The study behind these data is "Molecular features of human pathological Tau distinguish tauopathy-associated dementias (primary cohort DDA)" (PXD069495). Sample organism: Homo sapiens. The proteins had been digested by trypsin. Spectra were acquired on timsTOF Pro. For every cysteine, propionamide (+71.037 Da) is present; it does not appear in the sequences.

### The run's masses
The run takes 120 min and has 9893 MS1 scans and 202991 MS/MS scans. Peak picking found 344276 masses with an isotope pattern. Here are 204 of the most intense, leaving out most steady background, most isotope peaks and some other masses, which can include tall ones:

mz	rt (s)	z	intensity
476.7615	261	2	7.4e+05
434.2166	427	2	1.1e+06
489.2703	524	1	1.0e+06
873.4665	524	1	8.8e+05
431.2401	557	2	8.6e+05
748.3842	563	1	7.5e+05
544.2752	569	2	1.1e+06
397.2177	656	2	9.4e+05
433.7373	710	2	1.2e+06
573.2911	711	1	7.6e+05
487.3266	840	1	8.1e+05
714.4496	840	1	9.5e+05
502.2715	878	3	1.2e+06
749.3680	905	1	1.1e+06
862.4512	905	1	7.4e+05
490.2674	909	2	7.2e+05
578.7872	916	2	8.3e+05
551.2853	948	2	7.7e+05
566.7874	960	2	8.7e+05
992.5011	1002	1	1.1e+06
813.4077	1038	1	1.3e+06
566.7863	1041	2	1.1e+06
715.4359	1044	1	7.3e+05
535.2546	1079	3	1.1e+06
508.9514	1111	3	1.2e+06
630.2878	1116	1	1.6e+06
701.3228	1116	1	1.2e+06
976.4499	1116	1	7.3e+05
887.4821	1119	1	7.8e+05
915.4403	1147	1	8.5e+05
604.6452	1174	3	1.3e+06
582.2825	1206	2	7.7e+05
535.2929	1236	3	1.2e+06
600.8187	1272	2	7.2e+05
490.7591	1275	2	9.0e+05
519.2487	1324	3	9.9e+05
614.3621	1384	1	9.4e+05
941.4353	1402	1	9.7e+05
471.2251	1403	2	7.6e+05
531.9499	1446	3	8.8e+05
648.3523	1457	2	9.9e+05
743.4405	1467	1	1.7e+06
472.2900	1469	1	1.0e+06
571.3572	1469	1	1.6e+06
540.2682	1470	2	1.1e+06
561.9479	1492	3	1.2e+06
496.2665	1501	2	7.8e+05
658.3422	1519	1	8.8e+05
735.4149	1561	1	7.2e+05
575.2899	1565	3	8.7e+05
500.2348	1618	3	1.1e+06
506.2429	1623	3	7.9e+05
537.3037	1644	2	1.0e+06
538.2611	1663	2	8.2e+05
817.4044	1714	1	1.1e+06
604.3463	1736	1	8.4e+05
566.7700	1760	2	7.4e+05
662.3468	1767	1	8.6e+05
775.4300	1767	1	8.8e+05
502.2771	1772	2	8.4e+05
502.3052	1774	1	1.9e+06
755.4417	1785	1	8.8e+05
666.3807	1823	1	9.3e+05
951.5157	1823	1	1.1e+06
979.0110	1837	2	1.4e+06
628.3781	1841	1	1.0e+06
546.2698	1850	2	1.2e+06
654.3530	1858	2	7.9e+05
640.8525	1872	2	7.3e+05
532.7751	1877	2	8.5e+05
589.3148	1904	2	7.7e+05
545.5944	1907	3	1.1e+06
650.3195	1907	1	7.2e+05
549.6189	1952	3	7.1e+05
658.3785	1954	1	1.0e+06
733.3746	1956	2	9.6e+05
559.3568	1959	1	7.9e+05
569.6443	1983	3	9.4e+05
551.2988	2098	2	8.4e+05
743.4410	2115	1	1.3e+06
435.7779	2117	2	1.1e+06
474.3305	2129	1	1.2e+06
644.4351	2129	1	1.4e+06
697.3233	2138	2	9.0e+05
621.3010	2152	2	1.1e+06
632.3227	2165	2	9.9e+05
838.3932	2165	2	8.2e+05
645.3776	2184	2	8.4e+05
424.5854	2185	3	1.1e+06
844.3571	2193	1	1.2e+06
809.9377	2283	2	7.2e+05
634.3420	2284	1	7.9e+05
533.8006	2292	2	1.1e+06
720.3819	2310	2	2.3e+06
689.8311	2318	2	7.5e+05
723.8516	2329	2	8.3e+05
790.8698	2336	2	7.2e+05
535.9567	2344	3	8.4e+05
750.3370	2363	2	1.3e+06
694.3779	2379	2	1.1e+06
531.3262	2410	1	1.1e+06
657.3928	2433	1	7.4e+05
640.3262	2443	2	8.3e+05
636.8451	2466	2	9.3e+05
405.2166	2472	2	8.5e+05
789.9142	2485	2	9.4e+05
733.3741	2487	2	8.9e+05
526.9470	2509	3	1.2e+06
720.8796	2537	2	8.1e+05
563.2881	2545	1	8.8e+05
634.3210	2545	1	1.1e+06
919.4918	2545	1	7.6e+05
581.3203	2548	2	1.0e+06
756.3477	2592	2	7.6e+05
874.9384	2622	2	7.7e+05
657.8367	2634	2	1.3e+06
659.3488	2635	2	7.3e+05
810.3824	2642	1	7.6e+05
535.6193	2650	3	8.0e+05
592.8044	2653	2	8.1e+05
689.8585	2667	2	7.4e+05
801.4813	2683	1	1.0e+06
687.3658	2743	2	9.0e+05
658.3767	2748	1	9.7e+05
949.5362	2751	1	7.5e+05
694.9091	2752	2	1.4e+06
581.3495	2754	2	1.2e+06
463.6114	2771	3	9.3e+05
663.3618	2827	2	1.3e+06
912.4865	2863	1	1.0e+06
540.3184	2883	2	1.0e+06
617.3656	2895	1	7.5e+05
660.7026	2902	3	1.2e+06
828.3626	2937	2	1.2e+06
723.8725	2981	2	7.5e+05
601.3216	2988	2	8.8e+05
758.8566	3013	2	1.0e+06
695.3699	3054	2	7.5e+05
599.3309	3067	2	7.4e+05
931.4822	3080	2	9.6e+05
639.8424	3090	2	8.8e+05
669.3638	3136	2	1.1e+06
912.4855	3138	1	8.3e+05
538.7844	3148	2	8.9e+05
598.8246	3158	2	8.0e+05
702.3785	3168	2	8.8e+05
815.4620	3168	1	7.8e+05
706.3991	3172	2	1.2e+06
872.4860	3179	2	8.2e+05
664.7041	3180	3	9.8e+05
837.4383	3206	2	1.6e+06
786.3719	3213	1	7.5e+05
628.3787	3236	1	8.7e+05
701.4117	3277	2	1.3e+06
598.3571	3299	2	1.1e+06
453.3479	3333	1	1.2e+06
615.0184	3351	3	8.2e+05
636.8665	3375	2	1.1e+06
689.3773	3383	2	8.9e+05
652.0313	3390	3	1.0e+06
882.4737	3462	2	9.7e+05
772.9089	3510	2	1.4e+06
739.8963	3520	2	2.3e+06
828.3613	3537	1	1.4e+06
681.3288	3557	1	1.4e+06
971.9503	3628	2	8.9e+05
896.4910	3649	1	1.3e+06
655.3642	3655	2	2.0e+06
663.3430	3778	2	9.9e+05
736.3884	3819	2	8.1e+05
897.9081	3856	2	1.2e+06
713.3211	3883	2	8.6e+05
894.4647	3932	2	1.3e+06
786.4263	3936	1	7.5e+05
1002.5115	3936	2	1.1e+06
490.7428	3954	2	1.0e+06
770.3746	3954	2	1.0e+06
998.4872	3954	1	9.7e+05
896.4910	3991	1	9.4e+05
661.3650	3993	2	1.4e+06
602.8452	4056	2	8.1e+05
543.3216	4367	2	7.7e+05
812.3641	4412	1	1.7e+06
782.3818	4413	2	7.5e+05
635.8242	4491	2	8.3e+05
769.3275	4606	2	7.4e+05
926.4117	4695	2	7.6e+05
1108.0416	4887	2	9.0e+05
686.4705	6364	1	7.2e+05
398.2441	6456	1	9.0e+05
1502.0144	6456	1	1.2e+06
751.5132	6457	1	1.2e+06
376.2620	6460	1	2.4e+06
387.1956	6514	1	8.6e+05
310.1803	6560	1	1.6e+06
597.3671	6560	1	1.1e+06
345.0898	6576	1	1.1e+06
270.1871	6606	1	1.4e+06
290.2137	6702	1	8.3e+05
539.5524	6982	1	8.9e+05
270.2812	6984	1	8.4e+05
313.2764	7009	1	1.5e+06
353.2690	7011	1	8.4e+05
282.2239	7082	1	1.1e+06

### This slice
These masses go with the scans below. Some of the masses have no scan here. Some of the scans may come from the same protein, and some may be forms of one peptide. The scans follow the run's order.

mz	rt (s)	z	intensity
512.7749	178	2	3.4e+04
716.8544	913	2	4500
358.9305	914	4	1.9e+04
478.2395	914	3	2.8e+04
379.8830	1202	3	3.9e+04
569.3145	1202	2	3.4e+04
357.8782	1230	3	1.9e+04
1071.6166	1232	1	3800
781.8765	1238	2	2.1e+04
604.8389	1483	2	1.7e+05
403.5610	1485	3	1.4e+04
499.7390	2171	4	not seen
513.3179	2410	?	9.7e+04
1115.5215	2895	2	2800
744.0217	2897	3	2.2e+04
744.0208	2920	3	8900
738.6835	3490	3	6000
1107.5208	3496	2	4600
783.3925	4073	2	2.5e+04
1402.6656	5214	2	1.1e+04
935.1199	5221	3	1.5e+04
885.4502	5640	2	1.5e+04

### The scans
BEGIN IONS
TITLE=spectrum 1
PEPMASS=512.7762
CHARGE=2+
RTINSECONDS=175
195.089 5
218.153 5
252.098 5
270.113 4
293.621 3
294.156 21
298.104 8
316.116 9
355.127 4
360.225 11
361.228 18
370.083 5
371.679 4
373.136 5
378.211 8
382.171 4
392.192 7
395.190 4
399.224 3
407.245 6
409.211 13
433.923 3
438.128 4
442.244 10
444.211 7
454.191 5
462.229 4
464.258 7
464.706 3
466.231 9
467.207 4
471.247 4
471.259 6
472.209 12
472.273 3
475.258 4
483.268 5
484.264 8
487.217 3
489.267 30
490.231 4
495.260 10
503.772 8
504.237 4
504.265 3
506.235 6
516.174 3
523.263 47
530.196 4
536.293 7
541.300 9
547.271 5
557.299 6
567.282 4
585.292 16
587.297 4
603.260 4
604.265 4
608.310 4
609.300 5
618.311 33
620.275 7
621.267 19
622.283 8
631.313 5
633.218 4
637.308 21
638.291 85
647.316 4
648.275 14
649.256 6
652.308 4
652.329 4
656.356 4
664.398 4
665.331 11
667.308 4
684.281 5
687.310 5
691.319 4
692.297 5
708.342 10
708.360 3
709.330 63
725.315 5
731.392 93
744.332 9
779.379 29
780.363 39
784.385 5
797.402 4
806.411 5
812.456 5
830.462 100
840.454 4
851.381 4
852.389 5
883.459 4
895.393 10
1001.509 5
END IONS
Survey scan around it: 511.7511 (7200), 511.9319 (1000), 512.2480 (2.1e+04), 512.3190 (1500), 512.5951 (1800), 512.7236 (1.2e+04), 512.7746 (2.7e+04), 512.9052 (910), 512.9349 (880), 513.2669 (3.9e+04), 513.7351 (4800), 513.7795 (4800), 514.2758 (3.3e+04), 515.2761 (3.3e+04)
Assigned peaks:
  360.225 y(4)
  489.267 y(5)
  618.311 y(6)
  731.392 y(7)
  830.462 y(8)
  484.264 y(9)(2+)
  195.089 b(2)
  294.156 b(3)
  407.245 b(4)
  536.293 b(5)
  665.331 b(6)
  779.379 b(8)
  471.259 y(5)-H2O
  812.456 y(8)-H2O
  475.258 y(9)-H2O(2+)
  647.316 b(6)-H2O
  503.772 prec-H2O(2+)
  504.265 prec-NH3(2+)
  298.104 EEG-H2O internal
  316.116 EEG internal
  373.136 EEGG internal
  471.247 VIEE internal
Hits: {"GHVIEEGGVK": "99%"}

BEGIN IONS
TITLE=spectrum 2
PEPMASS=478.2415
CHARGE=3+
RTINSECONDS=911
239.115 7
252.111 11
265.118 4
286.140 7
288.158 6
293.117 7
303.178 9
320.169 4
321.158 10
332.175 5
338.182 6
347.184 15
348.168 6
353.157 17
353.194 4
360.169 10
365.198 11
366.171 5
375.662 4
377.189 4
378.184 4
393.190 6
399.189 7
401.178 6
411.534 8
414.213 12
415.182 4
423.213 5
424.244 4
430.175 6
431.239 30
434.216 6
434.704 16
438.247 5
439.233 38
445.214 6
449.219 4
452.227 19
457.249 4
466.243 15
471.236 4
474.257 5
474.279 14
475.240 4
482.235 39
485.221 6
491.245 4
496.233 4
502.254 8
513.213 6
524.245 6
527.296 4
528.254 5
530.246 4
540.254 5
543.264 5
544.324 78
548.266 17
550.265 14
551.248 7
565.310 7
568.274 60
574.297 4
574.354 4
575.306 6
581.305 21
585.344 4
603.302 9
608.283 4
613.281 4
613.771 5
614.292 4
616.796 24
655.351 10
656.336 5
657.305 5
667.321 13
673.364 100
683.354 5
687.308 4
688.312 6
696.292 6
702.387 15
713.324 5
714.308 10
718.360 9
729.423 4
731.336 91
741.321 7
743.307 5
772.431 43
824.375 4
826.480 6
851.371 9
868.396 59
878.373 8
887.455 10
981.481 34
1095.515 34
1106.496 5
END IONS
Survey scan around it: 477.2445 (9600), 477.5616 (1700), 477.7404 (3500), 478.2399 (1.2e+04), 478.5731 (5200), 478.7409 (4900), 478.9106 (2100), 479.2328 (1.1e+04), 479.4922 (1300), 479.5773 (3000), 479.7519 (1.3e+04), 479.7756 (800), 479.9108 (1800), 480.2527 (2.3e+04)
Assigned peaks:
  439.233 y(3)
  568.274 y(4)
  731.336 y(5)
  366.171 y(5)(2+)
  868.396 y(6)
  434.704 y(6)(2+)
  981.481 y(7)
  491.245 y(7)(2+)
  616.796 y(9)(2+)
  411.534 y(9)(3+)
  667.321 y(10)(2+)
  445.214 y(10)(3+)
  338.182 b(3)
  452.227 b(4)
  565.310 b(5)
  1095.515 b(9)
  548.266 b(9)(2+)
  321.158 y(2)-NH3
  550.265 y(4)-H2O
  551.248 y(4)-NH3
  713.324 y(5)-H2O
  714.308 y(5)-NH3
  851.371 y(6)-NH3
  482.235 y(7)-H2O(2+)
  608.283 y(9)-NH3(2+)
  320.169 b(3)-H2O
  434.216 b(4)-H2O
  239.115 TH internal
  252.111 HN internal
  265.118 TY internal
  353.157 THN internal
  414.213 IHY internal
  430.175 HYE internal
  466.243 THNI internal
  502.254 HNIH internal
  528.254 NIHY internal
Hits: {"VTHNIHYETYR": "99%"}

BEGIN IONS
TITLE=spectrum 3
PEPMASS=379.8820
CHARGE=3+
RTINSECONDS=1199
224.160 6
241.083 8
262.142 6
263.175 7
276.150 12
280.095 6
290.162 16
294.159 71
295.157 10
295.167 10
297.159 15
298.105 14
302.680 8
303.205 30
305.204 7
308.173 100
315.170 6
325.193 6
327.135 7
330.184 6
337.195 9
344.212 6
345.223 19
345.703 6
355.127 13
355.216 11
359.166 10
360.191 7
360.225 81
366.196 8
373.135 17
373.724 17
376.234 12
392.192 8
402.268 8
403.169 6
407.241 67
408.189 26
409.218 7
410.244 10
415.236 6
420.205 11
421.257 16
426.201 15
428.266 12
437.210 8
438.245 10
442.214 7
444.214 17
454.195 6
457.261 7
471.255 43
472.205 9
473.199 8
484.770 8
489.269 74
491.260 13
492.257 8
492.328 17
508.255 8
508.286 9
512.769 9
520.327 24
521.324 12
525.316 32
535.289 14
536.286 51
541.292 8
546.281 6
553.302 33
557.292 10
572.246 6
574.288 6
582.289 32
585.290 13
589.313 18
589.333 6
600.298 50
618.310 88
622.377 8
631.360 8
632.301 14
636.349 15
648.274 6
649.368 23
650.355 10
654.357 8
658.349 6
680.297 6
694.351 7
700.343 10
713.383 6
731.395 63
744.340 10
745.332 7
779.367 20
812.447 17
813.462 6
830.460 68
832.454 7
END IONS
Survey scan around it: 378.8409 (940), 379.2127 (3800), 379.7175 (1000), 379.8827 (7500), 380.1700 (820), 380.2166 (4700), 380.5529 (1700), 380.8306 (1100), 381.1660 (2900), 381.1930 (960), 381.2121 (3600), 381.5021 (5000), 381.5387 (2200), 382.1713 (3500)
Compared with scan 1, the neutral mass is about 113.09 Da heavier. The peaks in common include scan 1's y(4), y(5), y(6), y(7) and y(8). Shifted by that mass: scan 1's b(2) to 308.173 (b(3) here), b(3) to 407.241 (b(4) here), b(4) to 520.327 (b(5) here), b(5) to 649.368 (b(6) here).
Assigned peaks:
  303.205 y(3)
  360.225 y(4)
  489.269 y(5)
  618.310 y(6)
  731.395 y(7)
  366.196 y(7)(2+)
  830.460 y(8)
  512.769 y(10)(2+)
  308.173 b(3)
  407.241 b(4)
  520.327 b(5)
  649.368 b(6)
  325.193 b(6)(2+)
  471.255 y(5)-H2O
  600.298 y(6)-H2O
  713.383 y(7)-H2O
  812.447 y(8)-H2O
  290.162 b(3)-H2O
  631.360 b(6)-H2O
  409.218 b(8)-H2O(2+)
  492.328 a(5)
  294.159 GHV internal
  373.135 EEGG internal
Hits: {"IGHVIEEGGVK": "99%"}

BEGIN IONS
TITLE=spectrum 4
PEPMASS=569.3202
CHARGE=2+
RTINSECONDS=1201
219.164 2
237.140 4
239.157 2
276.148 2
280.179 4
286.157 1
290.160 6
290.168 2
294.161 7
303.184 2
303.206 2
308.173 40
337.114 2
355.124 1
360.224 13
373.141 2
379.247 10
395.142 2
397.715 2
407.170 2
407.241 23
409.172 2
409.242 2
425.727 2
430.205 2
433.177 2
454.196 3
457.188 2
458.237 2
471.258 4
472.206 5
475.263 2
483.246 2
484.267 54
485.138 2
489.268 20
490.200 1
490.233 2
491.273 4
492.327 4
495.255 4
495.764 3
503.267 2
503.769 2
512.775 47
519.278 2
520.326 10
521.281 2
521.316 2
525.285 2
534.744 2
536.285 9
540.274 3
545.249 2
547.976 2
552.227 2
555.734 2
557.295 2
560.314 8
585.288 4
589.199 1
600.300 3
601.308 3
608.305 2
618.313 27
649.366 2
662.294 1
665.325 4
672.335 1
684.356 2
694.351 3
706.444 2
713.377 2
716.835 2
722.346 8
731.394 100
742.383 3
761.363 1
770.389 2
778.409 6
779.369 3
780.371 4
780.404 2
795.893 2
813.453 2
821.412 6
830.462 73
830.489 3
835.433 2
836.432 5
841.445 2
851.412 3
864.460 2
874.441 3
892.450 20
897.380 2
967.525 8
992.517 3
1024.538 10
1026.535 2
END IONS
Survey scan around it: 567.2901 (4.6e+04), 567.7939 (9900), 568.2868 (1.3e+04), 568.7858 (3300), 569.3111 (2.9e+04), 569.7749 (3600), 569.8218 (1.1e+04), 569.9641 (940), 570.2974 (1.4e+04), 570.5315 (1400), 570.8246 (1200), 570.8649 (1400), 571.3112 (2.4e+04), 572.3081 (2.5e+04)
Same neutral mass as scan 3, at another charge and at about the same time. Recurring here: that scan's b(6), y(3), y(4), y(5), y(6), y(7), y(8) and y(10)(2+).
Assigned peaks:
  303.206 y(3)
  360.224 y(4)
  489.268 y(5)
  618.313 y(6)
  731.394 y(7)
  830.462 y(8)
  967.525 y(9)
  484.267 y(9)(2+)
  1024.538 y(10)
  512.775 y(10)(2+)
  308.173 b(3)
  407.241 b(4)
  520.326 b(5)
  649.366 b(6)
  778.409 b(7)
  835.433 b(8)
  892.450 b(9)
  471.258 y(5)-H2O
  600.300 y(6)-H2O
  713.377 y(7)-H2O
  475.263 y(9)-H2O(2+)
  503.769 y(10)-H2O(2+)
  290.160 b(3)-H2O
  874.441 b(9)-H2O
  280.179 a(3)
  379.247 a(4)
  492.327 a(5)
  864.460 a(9)
  560.314 prec-H2O(2+)
Hits: {"IGHVIEEGGVK": "99%"}

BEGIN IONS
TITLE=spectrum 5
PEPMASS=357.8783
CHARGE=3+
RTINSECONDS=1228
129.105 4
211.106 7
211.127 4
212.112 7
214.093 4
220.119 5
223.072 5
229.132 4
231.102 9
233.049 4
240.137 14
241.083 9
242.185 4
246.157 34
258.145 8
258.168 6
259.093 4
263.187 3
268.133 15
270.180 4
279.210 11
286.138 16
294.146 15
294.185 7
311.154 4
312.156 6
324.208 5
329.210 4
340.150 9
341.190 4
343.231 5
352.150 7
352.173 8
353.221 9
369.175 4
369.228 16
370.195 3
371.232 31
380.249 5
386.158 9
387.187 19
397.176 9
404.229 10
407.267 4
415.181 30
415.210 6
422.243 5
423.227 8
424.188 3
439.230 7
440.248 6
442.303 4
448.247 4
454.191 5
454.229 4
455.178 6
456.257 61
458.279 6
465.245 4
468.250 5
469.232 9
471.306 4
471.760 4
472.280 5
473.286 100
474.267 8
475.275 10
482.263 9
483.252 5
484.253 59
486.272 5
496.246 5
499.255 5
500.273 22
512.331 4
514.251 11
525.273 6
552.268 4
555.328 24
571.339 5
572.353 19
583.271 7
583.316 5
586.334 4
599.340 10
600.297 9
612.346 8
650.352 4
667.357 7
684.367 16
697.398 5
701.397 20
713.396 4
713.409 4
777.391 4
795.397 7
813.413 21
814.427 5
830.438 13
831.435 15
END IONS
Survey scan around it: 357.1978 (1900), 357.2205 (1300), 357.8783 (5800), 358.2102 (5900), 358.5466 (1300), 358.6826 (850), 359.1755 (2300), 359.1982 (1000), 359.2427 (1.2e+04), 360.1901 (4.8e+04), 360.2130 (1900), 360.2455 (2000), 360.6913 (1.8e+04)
Assigned peaks:
  246.157 y(2)
  473.286 y(4)
  572.353 y(5)
  701.397 y(6)
  830.438 y(7)
  242.185 b(2)
  371.232 b(3)
  500.273 b(4)
  599.340 b(5)
  229.132 y(2)-NH3
  456.257 y(4)-NH3
  555.328 y(5)-NH3
  684.367 y(6)-NH3
  813.413 y(7)-NH3
  353.221 b(3)-H2O
  482.263 b(4)-H2O
  483.252 b(4)-NH3
  440.248 b(8)-H2O(2+)
  343.231 a(3)
  472.280 a(4)
  240.137 KE-H2O internal
  241.083 EE-H2O internal
  258.145 KE internal
  259.093 EE internal
  387.187 KEE internal
Hits: {"LKEEVNIAR": "99%"}

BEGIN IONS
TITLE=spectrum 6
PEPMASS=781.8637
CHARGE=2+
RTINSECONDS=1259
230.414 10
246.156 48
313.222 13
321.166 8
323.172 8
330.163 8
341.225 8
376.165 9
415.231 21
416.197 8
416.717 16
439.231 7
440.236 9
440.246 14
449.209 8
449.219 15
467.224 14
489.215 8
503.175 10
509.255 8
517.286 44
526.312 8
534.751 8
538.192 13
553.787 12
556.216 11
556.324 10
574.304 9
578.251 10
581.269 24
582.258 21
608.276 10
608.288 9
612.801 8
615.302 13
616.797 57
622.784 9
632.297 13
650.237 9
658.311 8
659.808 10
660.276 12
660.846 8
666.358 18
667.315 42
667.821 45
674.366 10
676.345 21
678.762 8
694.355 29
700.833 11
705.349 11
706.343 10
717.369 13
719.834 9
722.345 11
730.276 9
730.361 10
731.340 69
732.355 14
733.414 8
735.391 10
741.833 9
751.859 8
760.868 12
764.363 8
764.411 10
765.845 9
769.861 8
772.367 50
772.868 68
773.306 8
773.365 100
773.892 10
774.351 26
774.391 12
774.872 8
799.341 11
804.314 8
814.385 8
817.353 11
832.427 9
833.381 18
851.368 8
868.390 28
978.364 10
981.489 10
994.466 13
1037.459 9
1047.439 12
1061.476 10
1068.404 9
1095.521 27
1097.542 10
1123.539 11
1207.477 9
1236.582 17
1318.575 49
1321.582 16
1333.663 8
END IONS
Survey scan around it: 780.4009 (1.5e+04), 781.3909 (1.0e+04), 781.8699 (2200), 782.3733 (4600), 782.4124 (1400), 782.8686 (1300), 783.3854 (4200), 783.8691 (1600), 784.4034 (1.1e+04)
Assigned peaks:
  439.231 y(3)
  731.340 y(5)
  868.390 y(6)
  981.489 y(7)
  1095.521 y(8)
  616.797 y(9)(2+)
  667.315 y(10)(2+)
  330.163 b(3)
  467.224 b(4)
  581.269 b(5)
  694.355 b(6)
  994.466 b(8)
  851.368 y(6)-NH3
  608.276 y(9)-NH3(2+)
  658.311 y(10)-H2O(2+)
  449.209 b(4)-H2O
  676.345 b(6)-H2O
  814.385 b(7)-NH3
  666.358 a(6)
  772.367 prec-H2O(2+)
  772.868 prec-NH3(2+)
  667.821 y(10)(2+)+i
  773.365 prec-NH3(2+)+i
Hits: {"EVTHNIHYETYR as its M+1 isotope": "90%"}

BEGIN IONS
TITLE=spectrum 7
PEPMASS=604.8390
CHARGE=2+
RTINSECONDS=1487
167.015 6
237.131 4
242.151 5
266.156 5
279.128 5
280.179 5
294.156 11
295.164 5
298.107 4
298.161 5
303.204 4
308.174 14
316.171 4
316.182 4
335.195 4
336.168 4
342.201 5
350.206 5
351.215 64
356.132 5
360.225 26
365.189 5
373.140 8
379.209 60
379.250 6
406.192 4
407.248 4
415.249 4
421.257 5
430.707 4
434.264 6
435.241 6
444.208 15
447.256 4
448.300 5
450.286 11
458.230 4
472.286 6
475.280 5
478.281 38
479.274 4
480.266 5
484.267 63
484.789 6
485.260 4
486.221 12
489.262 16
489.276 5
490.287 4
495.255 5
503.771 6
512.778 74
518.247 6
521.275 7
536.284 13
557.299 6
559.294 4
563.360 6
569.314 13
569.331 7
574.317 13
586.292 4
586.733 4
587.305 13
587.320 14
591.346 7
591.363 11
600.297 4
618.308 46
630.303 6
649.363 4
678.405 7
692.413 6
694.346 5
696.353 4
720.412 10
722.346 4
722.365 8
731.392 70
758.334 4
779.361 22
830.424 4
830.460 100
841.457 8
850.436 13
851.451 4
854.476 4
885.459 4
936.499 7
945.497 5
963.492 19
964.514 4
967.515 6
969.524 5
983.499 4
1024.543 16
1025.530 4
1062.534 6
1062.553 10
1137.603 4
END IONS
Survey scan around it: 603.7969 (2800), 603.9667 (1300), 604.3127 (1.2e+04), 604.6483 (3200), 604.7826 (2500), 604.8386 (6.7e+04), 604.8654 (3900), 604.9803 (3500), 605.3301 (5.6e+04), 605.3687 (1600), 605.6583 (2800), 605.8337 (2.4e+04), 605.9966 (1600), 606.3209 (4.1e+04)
Relative to scan 4, the neutral mass is about 71.04 Da heavier. Recurring here: scan 4's y(5), y(6), y(7), y(8), y(9), y(9)(2+), y(10) and y(10)(2+). Shifted by that mass: scan 4's b(3) to 379.209 (b(4) here), b(4) to 478.281 (b(5) here), b(5) to 591.363 (b(6) here), b(6) to 720.412 (b(7) here), b(9) to 963.492 (b(10) here).
Assigned peaks:
  303.204 y(3)
  360.225 y(4)
  489.262 y(5)
  618.308 y(6)
  731.392 y(7)
  830.460 y(8)
  967.515 y(9)
  484.267 y(9)(2+)
  1024.543 y(10)
  512.778 y(10)(2+)
  569.314 y(11)(2+)
  242.151 b(3)
  379.209 b(4)
  478.281 b(5)
  591.363 b(6)
  720.412 b(7)
  963.492 b(10)
  1062.553 b(11)
  600.297 y(6)-H2O
  503.771 y(10)-H2O(2+)
  945.497 b(10)-H2O
  351.215 a(4)
  450.286 a(5)
  692.413 a(7)
  294.156 GHV internal
  308.174 IGH internal
  342.201 VIE internal
Hits: {"AIGHVIEEGGVK": "99%"}

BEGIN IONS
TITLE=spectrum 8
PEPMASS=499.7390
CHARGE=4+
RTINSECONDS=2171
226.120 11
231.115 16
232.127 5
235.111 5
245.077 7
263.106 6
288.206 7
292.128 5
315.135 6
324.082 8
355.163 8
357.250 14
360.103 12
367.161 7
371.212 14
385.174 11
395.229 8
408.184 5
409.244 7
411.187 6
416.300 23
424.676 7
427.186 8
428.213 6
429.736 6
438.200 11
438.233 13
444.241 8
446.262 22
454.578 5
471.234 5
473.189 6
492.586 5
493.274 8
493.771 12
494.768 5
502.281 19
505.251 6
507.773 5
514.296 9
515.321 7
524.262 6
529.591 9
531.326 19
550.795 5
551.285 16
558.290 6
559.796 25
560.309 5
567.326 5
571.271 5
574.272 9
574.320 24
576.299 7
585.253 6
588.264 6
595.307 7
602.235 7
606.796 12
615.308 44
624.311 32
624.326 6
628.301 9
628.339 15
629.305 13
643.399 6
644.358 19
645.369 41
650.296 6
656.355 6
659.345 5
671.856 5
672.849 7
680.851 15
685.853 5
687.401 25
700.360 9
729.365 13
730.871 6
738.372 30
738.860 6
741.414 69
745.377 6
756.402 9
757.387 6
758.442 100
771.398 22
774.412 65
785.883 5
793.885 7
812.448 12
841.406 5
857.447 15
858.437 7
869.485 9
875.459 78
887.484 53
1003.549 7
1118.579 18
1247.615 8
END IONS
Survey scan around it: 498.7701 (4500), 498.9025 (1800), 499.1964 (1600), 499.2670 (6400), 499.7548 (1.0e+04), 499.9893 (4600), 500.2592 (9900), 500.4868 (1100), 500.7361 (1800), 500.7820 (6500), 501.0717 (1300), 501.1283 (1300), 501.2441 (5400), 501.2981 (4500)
Assigned peaks:
  288.206 y(2)
  416.300 y(3)
  531.326 y(4)
  645.369 y(5)
  774.412 y(6)
  875.459 y(7)
  438.233 y(7)(2+)
  1003.549 y(8)
  502.281 y(8)(2+)
  1118.579 y(9)
  559.796 y(9)(2+)
  1247.615 y(10)
  624.311 y(10)(2+)
  680.851 y(11)(2+)
  738.372 y(12)(2+)
  492.586 y(12)(3+)
  514.296 y(4)-NH3
  628.339 y(5)-NH3
  756.402 y(6)-H2O
  757.387 y(6)-NH3
  857.447 y(7)-H2O
  858.437 y(7)-NH3
  493.274 y(8)-H2O(2+)
  493.771 y(8)-NH3(2+)
  550.795 y(9)-H2O(2+)
  551.285 y(9)-NH3(2+)
  615.308 y(10)-H2O(2+)
  671.856 y(11)-H2O(2+)
  729.365 y(12)-H2O(2+)
  793.885 y(13)-H2O(2+)
  245.077 DE internal
  360.103 DED internal
  473.189 DEDL internal
Hits: {"EFDEDLEDKTENDKIR": "99%"}

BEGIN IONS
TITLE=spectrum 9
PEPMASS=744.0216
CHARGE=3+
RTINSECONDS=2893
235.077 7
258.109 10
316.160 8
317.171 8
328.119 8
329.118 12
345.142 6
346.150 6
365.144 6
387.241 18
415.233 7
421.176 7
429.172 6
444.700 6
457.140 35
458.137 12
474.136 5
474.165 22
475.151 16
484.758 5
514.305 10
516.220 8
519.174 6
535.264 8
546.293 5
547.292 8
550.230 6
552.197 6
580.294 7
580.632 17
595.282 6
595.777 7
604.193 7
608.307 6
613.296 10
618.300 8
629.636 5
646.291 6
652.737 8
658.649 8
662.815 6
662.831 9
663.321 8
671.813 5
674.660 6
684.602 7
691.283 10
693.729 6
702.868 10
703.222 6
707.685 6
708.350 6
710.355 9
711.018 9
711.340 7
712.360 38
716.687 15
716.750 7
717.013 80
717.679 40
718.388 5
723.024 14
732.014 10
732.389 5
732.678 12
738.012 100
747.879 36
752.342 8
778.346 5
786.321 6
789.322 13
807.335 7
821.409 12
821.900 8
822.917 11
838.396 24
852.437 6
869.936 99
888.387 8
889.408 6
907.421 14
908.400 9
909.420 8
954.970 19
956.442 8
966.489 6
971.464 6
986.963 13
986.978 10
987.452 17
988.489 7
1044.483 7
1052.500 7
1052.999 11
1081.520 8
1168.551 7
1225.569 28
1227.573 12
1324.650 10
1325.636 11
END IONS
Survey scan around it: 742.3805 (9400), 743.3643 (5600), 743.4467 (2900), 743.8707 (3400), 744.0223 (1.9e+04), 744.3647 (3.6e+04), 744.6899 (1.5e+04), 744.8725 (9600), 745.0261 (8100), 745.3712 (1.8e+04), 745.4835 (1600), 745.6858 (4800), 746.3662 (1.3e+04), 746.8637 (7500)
Assigned peaks:
  546.293 y(5)
  838.396 y(7)
  966.489 y(8)
  1081.520 y(9)
  1168.551 y(10)
  1225.569 y(11)
  613.296 y(11)(2+)
  1324.650 y(12)
  662.815 y(12)(2+)
  712.360 y(13)(2+)
  747.879 y(14)(2+)
  821.409 y(15)(2+)
  869.936 y(16)(2+)
  986.963 y(18)(2+)
  258.109 b(2)
  345.142 b(3)
  807.335 b(7)
  956.442 b(17)(2+)
  954.970 y(18)-CH4SO(2+)
  328.119 b(3)-NH3
  474.165 b(4)-H2O
  475.151 b(4)-NH3
  789.322 b(7)-H2O
  888.387 b(8)-H2O
  987.452 b(9)-H2O
  1044.483 b(10)-H2O
  752.342 b(14)-H2O(2+)
  738.012 prec-H2O(3+)
  235.077 SM[Oxidation] internal
  415.233 PFAV internal
  421.176 EYQ internal
  514.305 PFAVV internal
  663.321 y(12)(2+)+i
Hits: {"QESM[Oxidation]PFAVVGSDKEYQVN[Deamidated]GK": "90%", "QESM[Oxidation]PFAVVGSDKEYQ[Deamidated]VNGK": "5%"}
Too few site-determining ions to place the modification firmly.

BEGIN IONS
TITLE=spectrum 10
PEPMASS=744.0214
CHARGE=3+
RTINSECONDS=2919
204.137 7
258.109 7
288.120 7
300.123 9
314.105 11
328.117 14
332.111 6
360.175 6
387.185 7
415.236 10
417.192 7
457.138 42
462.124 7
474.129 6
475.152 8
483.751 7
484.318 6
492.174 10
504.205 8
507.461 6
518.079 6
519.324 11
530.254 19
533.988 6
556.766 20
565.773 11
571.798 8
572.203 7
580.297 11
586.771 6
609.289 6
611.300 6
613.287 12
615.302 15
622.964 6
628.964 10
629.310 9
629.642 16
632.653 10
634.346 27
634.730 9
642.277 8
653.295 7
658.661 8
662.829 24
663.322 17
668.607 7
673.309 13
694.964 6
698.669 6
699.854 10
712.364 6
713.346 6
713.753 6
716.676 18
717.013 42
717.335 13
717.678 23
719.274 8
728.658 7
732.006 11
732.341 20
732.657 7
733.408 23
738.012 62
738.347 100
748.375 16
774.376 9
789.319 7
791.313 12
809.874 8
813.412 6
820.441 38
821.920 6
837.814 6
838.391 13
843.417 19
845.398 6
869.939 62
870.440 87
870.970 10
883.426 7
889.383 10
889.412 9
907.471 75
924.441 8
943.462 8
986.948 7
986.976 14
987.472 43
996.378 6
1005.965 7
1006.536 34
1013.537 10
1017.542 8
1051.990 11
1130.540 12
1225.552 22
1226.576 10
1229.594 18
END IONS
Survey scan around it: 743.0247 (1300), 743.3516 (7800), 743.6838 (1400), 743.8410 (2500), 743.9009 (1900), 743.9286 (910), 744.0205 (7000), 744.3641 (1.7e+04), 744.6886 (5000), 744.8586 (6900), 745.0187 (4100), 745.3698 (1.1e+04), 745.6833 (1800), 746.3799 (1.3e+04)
Same precursor as scan 9 and at about the same time. The peaks in common include scan 9's b(2), y(7), y(11), y(11)(2+), y(12)(2+), y(13)(2+), y(16)(2+) and y(18)(2+).
Assigned peaks:
  204.137 y(2)
  838.391 y(7)
  483.751 y(8)(2+)
  1225.552 y(11)
  613.287 y(11)(2+)
  662.829 y(12)(2+)
  712.364 y(13)(2+)
  869.939 y(16)(2+)
  943.462 y(17)(2+)
  629.310 y(17)(3+)
  986.976 y(18)(2+)
  258.109 b(2)
  492.174 b(4)
  328.117 b(3)-NH3
  475.152 b(4)-NH3
  572.203 b(5)-NH3
  719.274 b(6)-NH3
  789.319 b(7)-H2O
  889.383 b(8)-NH3
  987.472 b(9)-H2O
  738.012 prec-H2O(3+)
  738.347 prec-NH3(3+)
  415.236 PFAV internal
  629.642 y(17)(3+)+i
  870.440 y(16)(2+)+i
Hits: {"QESM[Oxidation]PFAVVGSDKEYQVN[Deamidated]GK": "80%", "QESM[Oxidation]PFAVVGSDKEYQ[Deamidated]VNGK": "5%"}
Too few site-determining ions to place the modification firmly.

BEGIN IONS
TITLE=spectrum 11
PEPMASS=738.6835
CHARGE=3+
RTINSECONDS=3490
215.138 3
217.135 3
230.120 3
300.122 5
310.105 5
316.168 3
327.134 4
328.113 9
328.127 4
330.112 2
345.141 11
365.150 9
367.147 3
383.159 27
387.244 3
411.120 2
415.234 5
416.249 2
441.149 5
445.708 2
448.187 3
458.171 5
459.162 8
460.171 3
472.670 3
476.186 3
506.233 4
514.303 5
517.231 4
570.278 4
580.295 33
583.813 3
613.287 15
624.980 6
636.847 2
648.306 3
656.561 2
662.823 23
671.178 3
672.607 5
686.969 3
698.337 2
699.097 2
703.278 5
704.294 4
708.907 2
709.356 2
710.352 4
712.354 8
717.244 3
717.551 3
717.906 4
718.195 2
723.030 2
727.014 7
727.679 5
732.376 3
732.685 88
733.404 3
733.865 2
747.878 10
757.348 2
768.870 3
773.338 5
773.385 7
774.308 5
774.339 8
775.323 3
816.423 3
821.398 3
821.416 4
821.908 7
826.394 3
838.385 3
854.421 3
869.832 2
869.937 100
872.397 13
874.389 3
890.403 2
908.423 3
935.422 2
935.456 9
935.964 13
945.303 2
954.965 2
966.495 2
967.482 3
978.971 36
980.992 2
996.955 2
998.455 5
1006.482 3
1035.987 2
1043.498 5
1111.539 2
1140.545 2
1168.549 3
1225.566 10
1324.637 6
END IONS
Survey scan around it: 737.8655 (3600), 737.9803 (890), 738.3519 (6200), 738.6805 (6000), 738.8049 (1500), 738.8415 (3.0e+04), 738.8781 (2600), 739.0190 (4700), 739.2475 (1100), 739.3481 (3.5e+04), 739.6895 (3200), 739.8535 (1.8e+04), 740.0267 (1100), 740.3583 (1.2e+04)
Compared with scan 9, the neutral mass is about 16.01 Da lighter. Shared peaks include that scan's y(11), y(11)(2+), y(12), y(12)(2+), y(13)(2+), y(14)(2+), y(15)(2+) and y(16)(2+). Shifted by that mass, divided by the ion's charge: scan 9's y(18)(2+) to 978.971.
Assigned peaks:
  709.356 y(6)
  838.385 y(7)
  966.495 y(8)
  1168.549 y(10)
  1225.566 y(11)
  613.287 y(11)(2+)
  1324.637 y(12)
  662.823 y(12)(2+)
  712.354 y(13)(2+)
  747.878 y(14)(2+)
  821.416 y(15)(2+)
  869.937 y(16)(2+)
  935.456 y(17)(2+)
  978.971 y(18)(2+)
  1043.498 y(19)(2+)
  345.141 b(3)
  476.186 b(4)
  890.403 b(8)
  327.134 b(3)-H2O
  328.113 b(3)-NH3
  458.171 b(4)-H2O
  459.162 b(4)-NH3
  703.278 b(6)-NH3
  773.338 b(7)-H2O
  774.308 b(7)-NH3
  872.397 b(8)-H2O
  996.955 b(18)-H2O(2+)
  448.187 a(4)
  732.685 prec-H2O(3+)
  316.168 PFA internal
  415.234 PFAV internal
  514.303 PFAVV internal
  935.964 y(17)(2+)+i
Hits: {"QESMPFAVVGSDKEYQVN[Deamidated]GK": "90%", "QESMPFAVVGSDKEYQ[Deamidated]VNGK": "5%"}
Too few site-determining ions to place the modification firmly.

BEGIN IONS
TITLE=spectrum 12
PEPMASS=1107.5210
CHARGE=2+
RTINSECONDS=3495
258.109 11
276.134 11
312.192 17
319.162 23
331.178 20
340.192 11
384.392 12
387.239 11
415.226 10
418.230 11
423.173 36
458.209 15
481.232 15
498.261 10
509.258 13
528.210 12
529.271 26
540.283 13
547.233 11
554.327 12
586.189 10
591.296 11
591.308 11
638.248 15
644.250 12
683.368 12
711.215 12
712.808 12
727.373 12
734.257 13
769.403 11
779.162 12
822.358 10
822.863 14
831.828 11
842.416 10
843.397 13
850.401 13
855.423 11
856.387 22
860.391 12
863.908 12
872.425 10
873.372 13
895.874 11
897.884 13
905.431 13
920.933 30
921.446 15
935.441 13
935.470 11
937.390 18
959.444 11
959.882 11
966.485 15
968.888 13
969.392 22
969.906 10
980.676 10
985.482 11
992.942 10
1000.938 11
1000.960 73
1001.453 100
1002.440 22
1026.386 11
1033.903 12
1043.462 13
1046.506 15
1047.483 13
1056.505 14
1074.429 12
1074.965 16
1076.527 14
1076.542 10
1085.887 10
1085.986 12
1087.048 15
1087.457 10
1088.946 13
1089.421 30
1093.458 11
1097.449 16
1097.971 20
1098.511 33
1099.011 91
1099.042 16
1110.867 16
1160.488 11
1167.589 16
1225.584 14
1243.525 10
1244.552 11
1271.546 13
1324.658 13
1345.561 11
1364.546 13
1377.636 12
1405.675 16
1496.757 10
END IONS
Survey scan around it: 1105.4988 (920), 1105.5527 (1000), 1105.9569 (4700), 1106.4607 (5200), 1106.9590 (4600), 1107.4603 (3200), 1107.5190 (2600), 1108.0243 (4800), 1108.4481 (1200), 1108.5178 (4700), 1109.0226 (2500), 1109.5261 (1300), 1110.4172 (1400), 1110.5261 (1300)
Same neutral mass and time as scan 11, whose y(8), y(11), y(12) and y(17)(2+) are here too. So it is probably the same peptide, although on its own this scan gives no match.
Assigned peaks: -
Hits: unidentified

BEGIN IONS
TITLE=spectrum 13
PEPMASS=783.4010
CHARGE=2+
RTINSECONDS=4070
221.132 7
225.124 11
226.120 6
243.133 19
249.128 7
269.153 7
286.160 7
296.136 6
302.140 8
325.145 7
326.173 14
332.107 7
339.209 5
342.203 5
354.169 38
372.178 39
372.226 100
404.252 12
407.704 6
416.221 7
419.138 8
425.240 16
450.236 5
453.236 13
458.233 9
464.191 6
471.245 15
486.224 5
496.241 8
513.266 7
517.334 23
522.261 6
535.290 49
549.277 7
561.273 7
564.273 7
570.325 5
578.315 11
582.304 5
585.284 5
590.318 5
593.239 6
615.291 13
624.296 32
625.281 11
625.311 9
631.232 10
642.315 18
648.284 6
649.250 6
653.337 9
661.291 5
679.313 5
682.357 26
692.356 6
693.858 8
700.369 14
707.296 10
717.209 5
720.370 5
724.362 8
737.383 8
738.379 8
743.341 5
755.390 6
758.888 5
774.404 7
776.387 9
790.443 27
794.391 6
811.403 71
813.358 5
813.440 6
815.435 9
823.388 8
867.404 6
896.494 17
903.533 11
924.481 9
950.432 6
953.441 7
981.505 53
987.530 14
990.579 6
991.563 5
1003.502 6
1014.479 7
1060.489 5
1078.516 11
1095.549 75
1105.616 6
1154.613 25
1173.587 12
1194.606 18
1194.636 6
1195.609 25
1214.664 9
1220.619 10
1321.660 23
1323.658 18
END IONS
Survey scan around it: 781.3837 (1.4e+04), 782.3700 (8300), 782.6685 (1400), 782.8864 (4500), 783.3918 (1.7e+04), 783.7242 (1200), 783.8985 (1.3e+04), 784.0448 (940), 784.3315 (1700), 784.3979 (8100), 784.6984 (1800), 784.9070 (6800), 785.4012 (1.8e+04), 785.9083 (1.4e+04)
Assigned peaks:
  372.226 y(3)
  535.290 y(4)
  682.357 y(5)
  811.403 y(6)
  924.481 y(7)
  981.505 y(8)
  1095.549 y(9)
  1194.606 y(10)
  1323.658 y(11)
  243.133 b(2)
  372.178 b(3)
  471.245 b(4)
  585.284 b(5)
  642.315 b(6)
  755.390 b(7)
  1078.516 y(9)-NH3
  653.337 y(11)-H2O(2+)
  225.124 b(2)-H2O
  354.169 b(3)-H2O
  453.236 b(4)-H2O
  624.296 b(6)-H2O
  625.281 b(6)-NH3
  737.383 b(7)-H2O
  738.379 b(7)-NH3
  867.404 b(8)-NH3
  1014.479 b(9)-NH3
  774.404 prec-H2O(2+)
  226.120 PQ internal
  342.203 LEV internal
  1195.609 y(10)+i
Hits: {"ELEVNGIEFYPQK": "99%"}

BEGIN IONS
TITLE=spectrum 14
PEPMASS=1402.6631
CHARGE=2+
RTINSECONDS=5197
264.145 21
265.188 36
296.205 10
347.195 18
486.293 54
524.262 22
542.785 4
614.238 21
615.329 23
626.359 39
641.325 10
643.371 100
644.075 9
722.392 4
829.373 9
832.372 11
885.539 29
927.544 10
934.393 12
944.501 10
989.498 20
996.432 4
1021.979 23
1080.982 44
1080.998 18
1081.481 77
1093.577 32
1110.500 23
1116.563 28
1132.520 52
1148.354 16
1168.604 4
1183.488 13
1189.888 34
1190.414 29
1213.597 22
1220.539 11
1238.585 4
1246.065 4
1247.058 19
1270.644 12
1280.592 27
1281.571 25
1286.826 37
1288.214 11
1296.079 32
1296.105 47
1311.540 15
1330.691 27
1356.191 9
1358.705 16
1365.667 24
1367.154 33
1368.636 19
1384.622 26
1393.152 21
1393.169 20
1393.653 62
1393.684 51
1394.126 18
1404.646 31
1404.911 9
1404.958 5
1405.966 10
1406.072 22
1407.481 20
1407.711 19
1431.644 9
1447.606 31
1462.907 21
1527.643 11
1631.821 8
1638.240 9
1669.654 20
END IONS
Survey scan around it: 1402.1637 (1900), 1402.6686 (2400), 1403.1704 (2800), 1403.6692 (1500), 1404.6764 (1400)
Assigned peaks:
  486.293 y(4)
  615.329 y(5)
  1447.606 y(11)
  1081.481 y(18)(2+)
  1246.065 y(21)(2+)
  643.371 b(6)
  944.501 b(9)
  1116.563 b(11)
  1393.653 prec-H2O(2+)
  1394.126 prec-NH3(2+)
Hits: {"LTVIDTPGFGDQINN[Deamidated]ENCWEPIEK": "25%", "LTVIDTPGFGDQINNEN[Deamidated]CWEPIEK": "20%", "LTVIDTPGFGDQIN[Deamidated]NENCWEPIEK": "20%"}
Too few site-determining ions to place the modification firmly.

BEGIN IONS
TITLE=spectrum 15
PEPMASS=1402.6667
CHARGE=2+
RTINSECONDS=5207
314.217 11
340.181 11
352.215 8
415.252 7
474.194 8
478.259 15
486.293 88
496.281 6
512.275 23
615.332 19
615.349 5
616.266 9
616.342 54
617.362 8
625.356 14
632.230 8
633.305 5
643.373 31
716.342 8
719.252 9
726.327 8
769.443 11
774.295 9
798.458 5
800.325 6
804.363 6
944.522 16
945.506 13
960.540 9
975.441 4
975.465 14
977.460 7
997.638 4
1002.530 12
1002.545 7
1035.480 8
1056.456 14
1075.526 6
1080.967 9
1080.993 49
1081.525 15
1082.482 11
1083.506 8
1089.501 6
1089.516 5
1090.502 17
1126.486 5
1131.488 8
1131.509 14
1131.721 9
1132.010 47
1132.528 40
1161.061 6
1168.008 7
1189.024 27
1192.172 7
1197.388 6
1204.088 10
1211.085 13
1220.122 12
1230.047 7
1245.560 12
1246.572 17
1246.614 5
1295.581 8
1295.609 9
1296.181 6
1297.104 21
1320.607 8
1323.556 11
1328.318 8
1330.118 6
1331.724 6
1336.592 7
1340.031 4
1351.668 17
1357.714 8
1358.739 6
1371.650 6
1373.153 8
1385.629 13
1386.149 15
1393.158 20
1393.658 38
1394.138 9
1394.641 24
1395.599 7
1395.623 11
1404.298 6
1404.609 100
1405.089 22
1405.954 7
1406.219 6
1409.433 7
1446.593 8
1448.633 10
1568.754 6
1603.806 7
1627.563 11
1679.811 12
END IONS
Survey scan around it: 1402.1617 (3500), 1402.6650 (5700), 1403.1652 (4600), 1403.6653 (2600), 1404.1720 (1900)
Assigned peaks:
  486.293 y(4)
  615.332 y(5)
  975.465 y(7)
  1089.501 y(8)
  1080.993 y(18)(2+)
  1131.509 y(19)(2+)
  1189.024 y(20)(2+)
  1245.560 y(21)(2+)
  643.373 b(6)
  944.522 b(9)
  1357.714 b(13)
  1336.592 y(23)-H2O(2+)
  625.356 b(6)-H2O
  1568.754 b(15)-NH3
  1393.158 prec-H2O(2+)
  1393.658 prec-NH3(2+)
  1090.502 y(8)+i
  1132.010 y(19)(2+)+i
Hits: {"LTVIDTPGFGDQINNENCWEPIEK as its M+1 isotope": "70%"}

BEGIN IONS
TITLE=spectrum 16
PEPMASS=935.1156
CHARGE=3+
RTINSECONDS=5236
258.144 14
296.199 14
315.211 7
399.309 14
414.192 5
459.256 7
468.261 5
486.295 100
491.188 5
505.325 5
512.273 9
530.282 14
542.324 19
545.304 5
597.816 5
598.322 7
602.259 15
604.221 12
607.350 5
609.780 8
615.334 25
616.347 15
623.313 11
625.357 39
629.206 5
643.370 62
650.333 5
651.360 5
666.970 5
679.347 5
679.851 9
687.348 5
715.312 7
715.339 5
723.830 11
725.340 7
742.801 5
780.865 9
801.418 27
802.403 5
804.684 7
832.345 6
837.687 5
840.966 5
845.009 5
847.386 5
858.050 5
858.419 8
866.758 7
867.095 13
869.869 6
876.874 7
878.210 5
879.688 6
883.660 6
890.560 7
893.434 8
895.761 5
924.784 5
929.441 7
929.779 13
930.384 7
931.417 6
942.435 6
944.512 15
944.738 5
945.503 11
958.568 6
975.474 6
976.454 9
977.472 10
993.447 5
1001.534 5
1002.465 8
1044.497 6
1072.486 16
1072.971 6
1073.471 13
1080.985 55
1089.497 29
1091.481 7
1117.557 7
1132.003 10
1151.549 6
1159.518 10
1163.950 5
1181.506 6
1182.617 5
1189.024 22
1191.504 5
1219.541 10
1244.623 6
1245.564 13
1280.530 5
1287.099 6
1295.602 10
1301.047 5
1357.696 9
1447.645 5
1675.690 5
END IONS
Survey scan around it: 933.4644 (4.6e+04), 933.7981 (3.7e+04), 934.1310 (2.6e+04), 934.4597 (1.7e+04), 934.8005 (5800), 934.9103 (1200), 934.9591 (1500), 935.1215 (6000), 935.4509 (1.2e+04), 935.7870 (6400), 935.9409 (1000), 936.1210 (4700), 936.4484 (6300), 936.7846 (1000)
Assigned peaks:
  486.295 y(4)
  615.334 y(5)
  801.418 y(6)
  975.474 y(7)
  1089.497 y(8)
  609.780 y(9)(2+)
  723.830 y(11)(2+)
  1080.985 y(18)(2+)
  1189.024 y(20)(2+)
  1245.564 y(21)(2+)
  542.324 b(5)
  643.370 b(6)
  944.512 b(9)
  1001.534 b(10)
  1244.623 b(12)
  1357.696 b(13)
  258.144 y(2)-H2O
  1072.486 y(8)-NH3
  715.312 y(11)-NH3(2+)
  296.199 b(3)-H2O
  625.357 b(6)-H2O
  929.441 prec-NH3(3+)
  602.259 PGFGDQ internal
  604.221 ENCW internal
  929.779 prec-NH3(3+)+i
Hits: {"LTVIDTPGFGDQINNENCWEPIEK": "99%"}

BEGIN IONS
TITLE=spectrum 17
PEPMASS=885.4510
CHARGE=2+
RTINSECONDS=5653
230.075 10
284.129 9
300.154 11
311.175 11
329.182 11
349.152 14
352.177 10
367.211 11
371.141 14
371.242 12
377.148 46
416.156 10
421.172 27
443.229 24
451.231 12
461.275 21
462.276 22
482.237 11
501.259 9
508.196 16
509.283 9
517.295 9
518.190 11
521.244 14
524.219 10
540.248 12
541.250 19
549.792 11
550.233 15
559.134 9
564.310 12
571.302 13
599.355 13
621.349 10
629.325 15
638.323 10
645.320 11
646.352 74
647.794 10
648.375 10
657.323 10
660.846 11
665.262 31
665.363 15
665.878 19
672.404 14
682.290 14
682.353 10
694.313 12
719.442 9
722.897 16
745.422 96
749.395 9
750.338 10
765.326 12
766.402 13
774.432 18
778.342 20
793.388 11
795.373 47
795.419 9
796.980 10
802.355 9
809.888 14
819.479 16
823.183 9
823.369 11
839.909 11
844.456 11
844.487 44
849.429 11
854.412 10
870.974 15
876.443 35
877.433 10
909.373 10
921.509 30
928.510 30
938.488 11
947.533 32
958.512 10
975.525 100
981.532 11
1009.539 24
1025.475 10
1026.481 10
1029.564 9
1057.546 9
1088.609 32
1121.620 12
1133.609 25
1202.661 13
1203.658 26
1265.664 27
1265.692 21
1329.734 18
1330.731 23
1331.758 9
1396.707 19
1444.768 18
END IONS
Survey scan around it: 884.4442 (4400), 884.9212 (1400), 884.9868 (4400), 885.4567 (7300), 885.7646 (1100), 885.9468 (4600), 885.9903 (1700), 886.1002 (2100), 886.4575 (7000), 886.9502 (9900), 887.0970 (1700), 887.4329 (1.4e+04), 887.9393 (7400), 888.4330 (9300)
Assigned peaks:
  461.275 y(5)
  646.352 y(7)
  745.422 y(8)
  844.487 y(9)
  975.525 y(10)
  1088.609 y(11)
  1202.661 y(12)
  421.172 b(4)
  682.290 b(6)
  795.373 b(7)
  1025.475 b(9)
  629.325 y(7)-NH3
  958.512 y(10)-NH3
  550.233 b(5)-H2O
  665.262 b(6)-NH3
  778.342 b(7)-NH3
  909.373 b(8)-NH3
  876.443 prec-H2O(2+)
  377.148 DFN internal
  524.219 FDFN internal
  1026.481 b(9)+i
Hits: {"TGFDFNIMVVGQSGLGK": "99%"}

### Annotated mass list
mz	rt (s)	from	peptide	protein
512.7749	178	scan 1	GHVIEEGGVK	SEPTIN3
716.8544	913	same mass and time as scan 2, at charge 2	VTHNIHYETYR	SEPTIN3
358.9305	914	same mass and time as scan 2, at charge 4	VTHNIHYETYR	SEPTIN3
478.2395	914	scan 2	VTHNIHYETYR	SEPTIN3
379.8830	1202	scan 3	IGHVIEEGGVK	SEPTIN3
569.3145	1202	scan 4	IGHVIEEGGVK	SEPTIN3
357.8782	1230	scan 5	LKEEVNIAR	SEPTIN3
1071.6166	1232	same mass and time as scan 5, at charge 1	LKEEVNIAR	SEPTIN3
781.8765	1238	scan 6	EVTHNIHYETYR as its M+1 isotope	SEPTIN3
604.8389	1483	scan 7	AIGHVIEEGGVK	SEPTIN3
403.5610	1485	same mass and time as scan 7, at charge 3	AIGHVIEEGGVK	SEPTIN3
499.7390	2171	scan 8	EFDEDLEDKTENDKIR	SEPTIN3
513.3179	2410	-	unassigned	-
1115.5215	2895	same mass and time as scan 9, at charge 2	QESM[Oxidation]PFAVVGSDKEYQVN[Deamidated]GK (site uncertain)	SEPTIN3
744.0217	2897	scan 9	QESM[Oxidation]PFAVVGSDKEYQVN[Deamidated]GK (site uncertain)	SEPTIN3
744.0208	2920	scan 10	QESM[Oxidation]PFAVVGSDKEYQVN[Deamidated]GK (site uncertain)	SEPTIN3
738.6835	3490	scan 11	QESMPFAVVGSDKEYQVN[Deamidated]GK (site uncertain)	SEPTIN3
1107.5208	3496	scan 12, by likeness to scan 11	QESMPFAVVGSDKEYQVN[Deamidated]GK (site uncertain)	SEPTIN3
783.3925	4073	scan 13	ELEVNGIEFYPQK	SEPTIN3
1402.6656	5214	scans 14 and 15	LTVIDTPGFGDQINNENCWEPIEK as its M+1 isotope (uncertain)	SEPTIN3, if the peptide is right
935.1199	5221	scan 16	LTVIDTPGFGDQINNENCWEPIEK	SEPTIN3
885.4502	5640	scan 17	TGFDFNIMVVGQSGLGK	SEPTIN3

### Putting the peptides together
- Scans 1, 2, 3, 4, 5, 6, 7, 8, 9, 10, 11, 13, 16 and 17: 11 peptides of Neuronal-specific septin-3 (SEPTIN3, Q9UH03). These scans cover residues 58-74, 107-118, 121-144, 154-162, 227-275 and 314-325 of its 358 residues. Scans 14 and 15 may belong here too.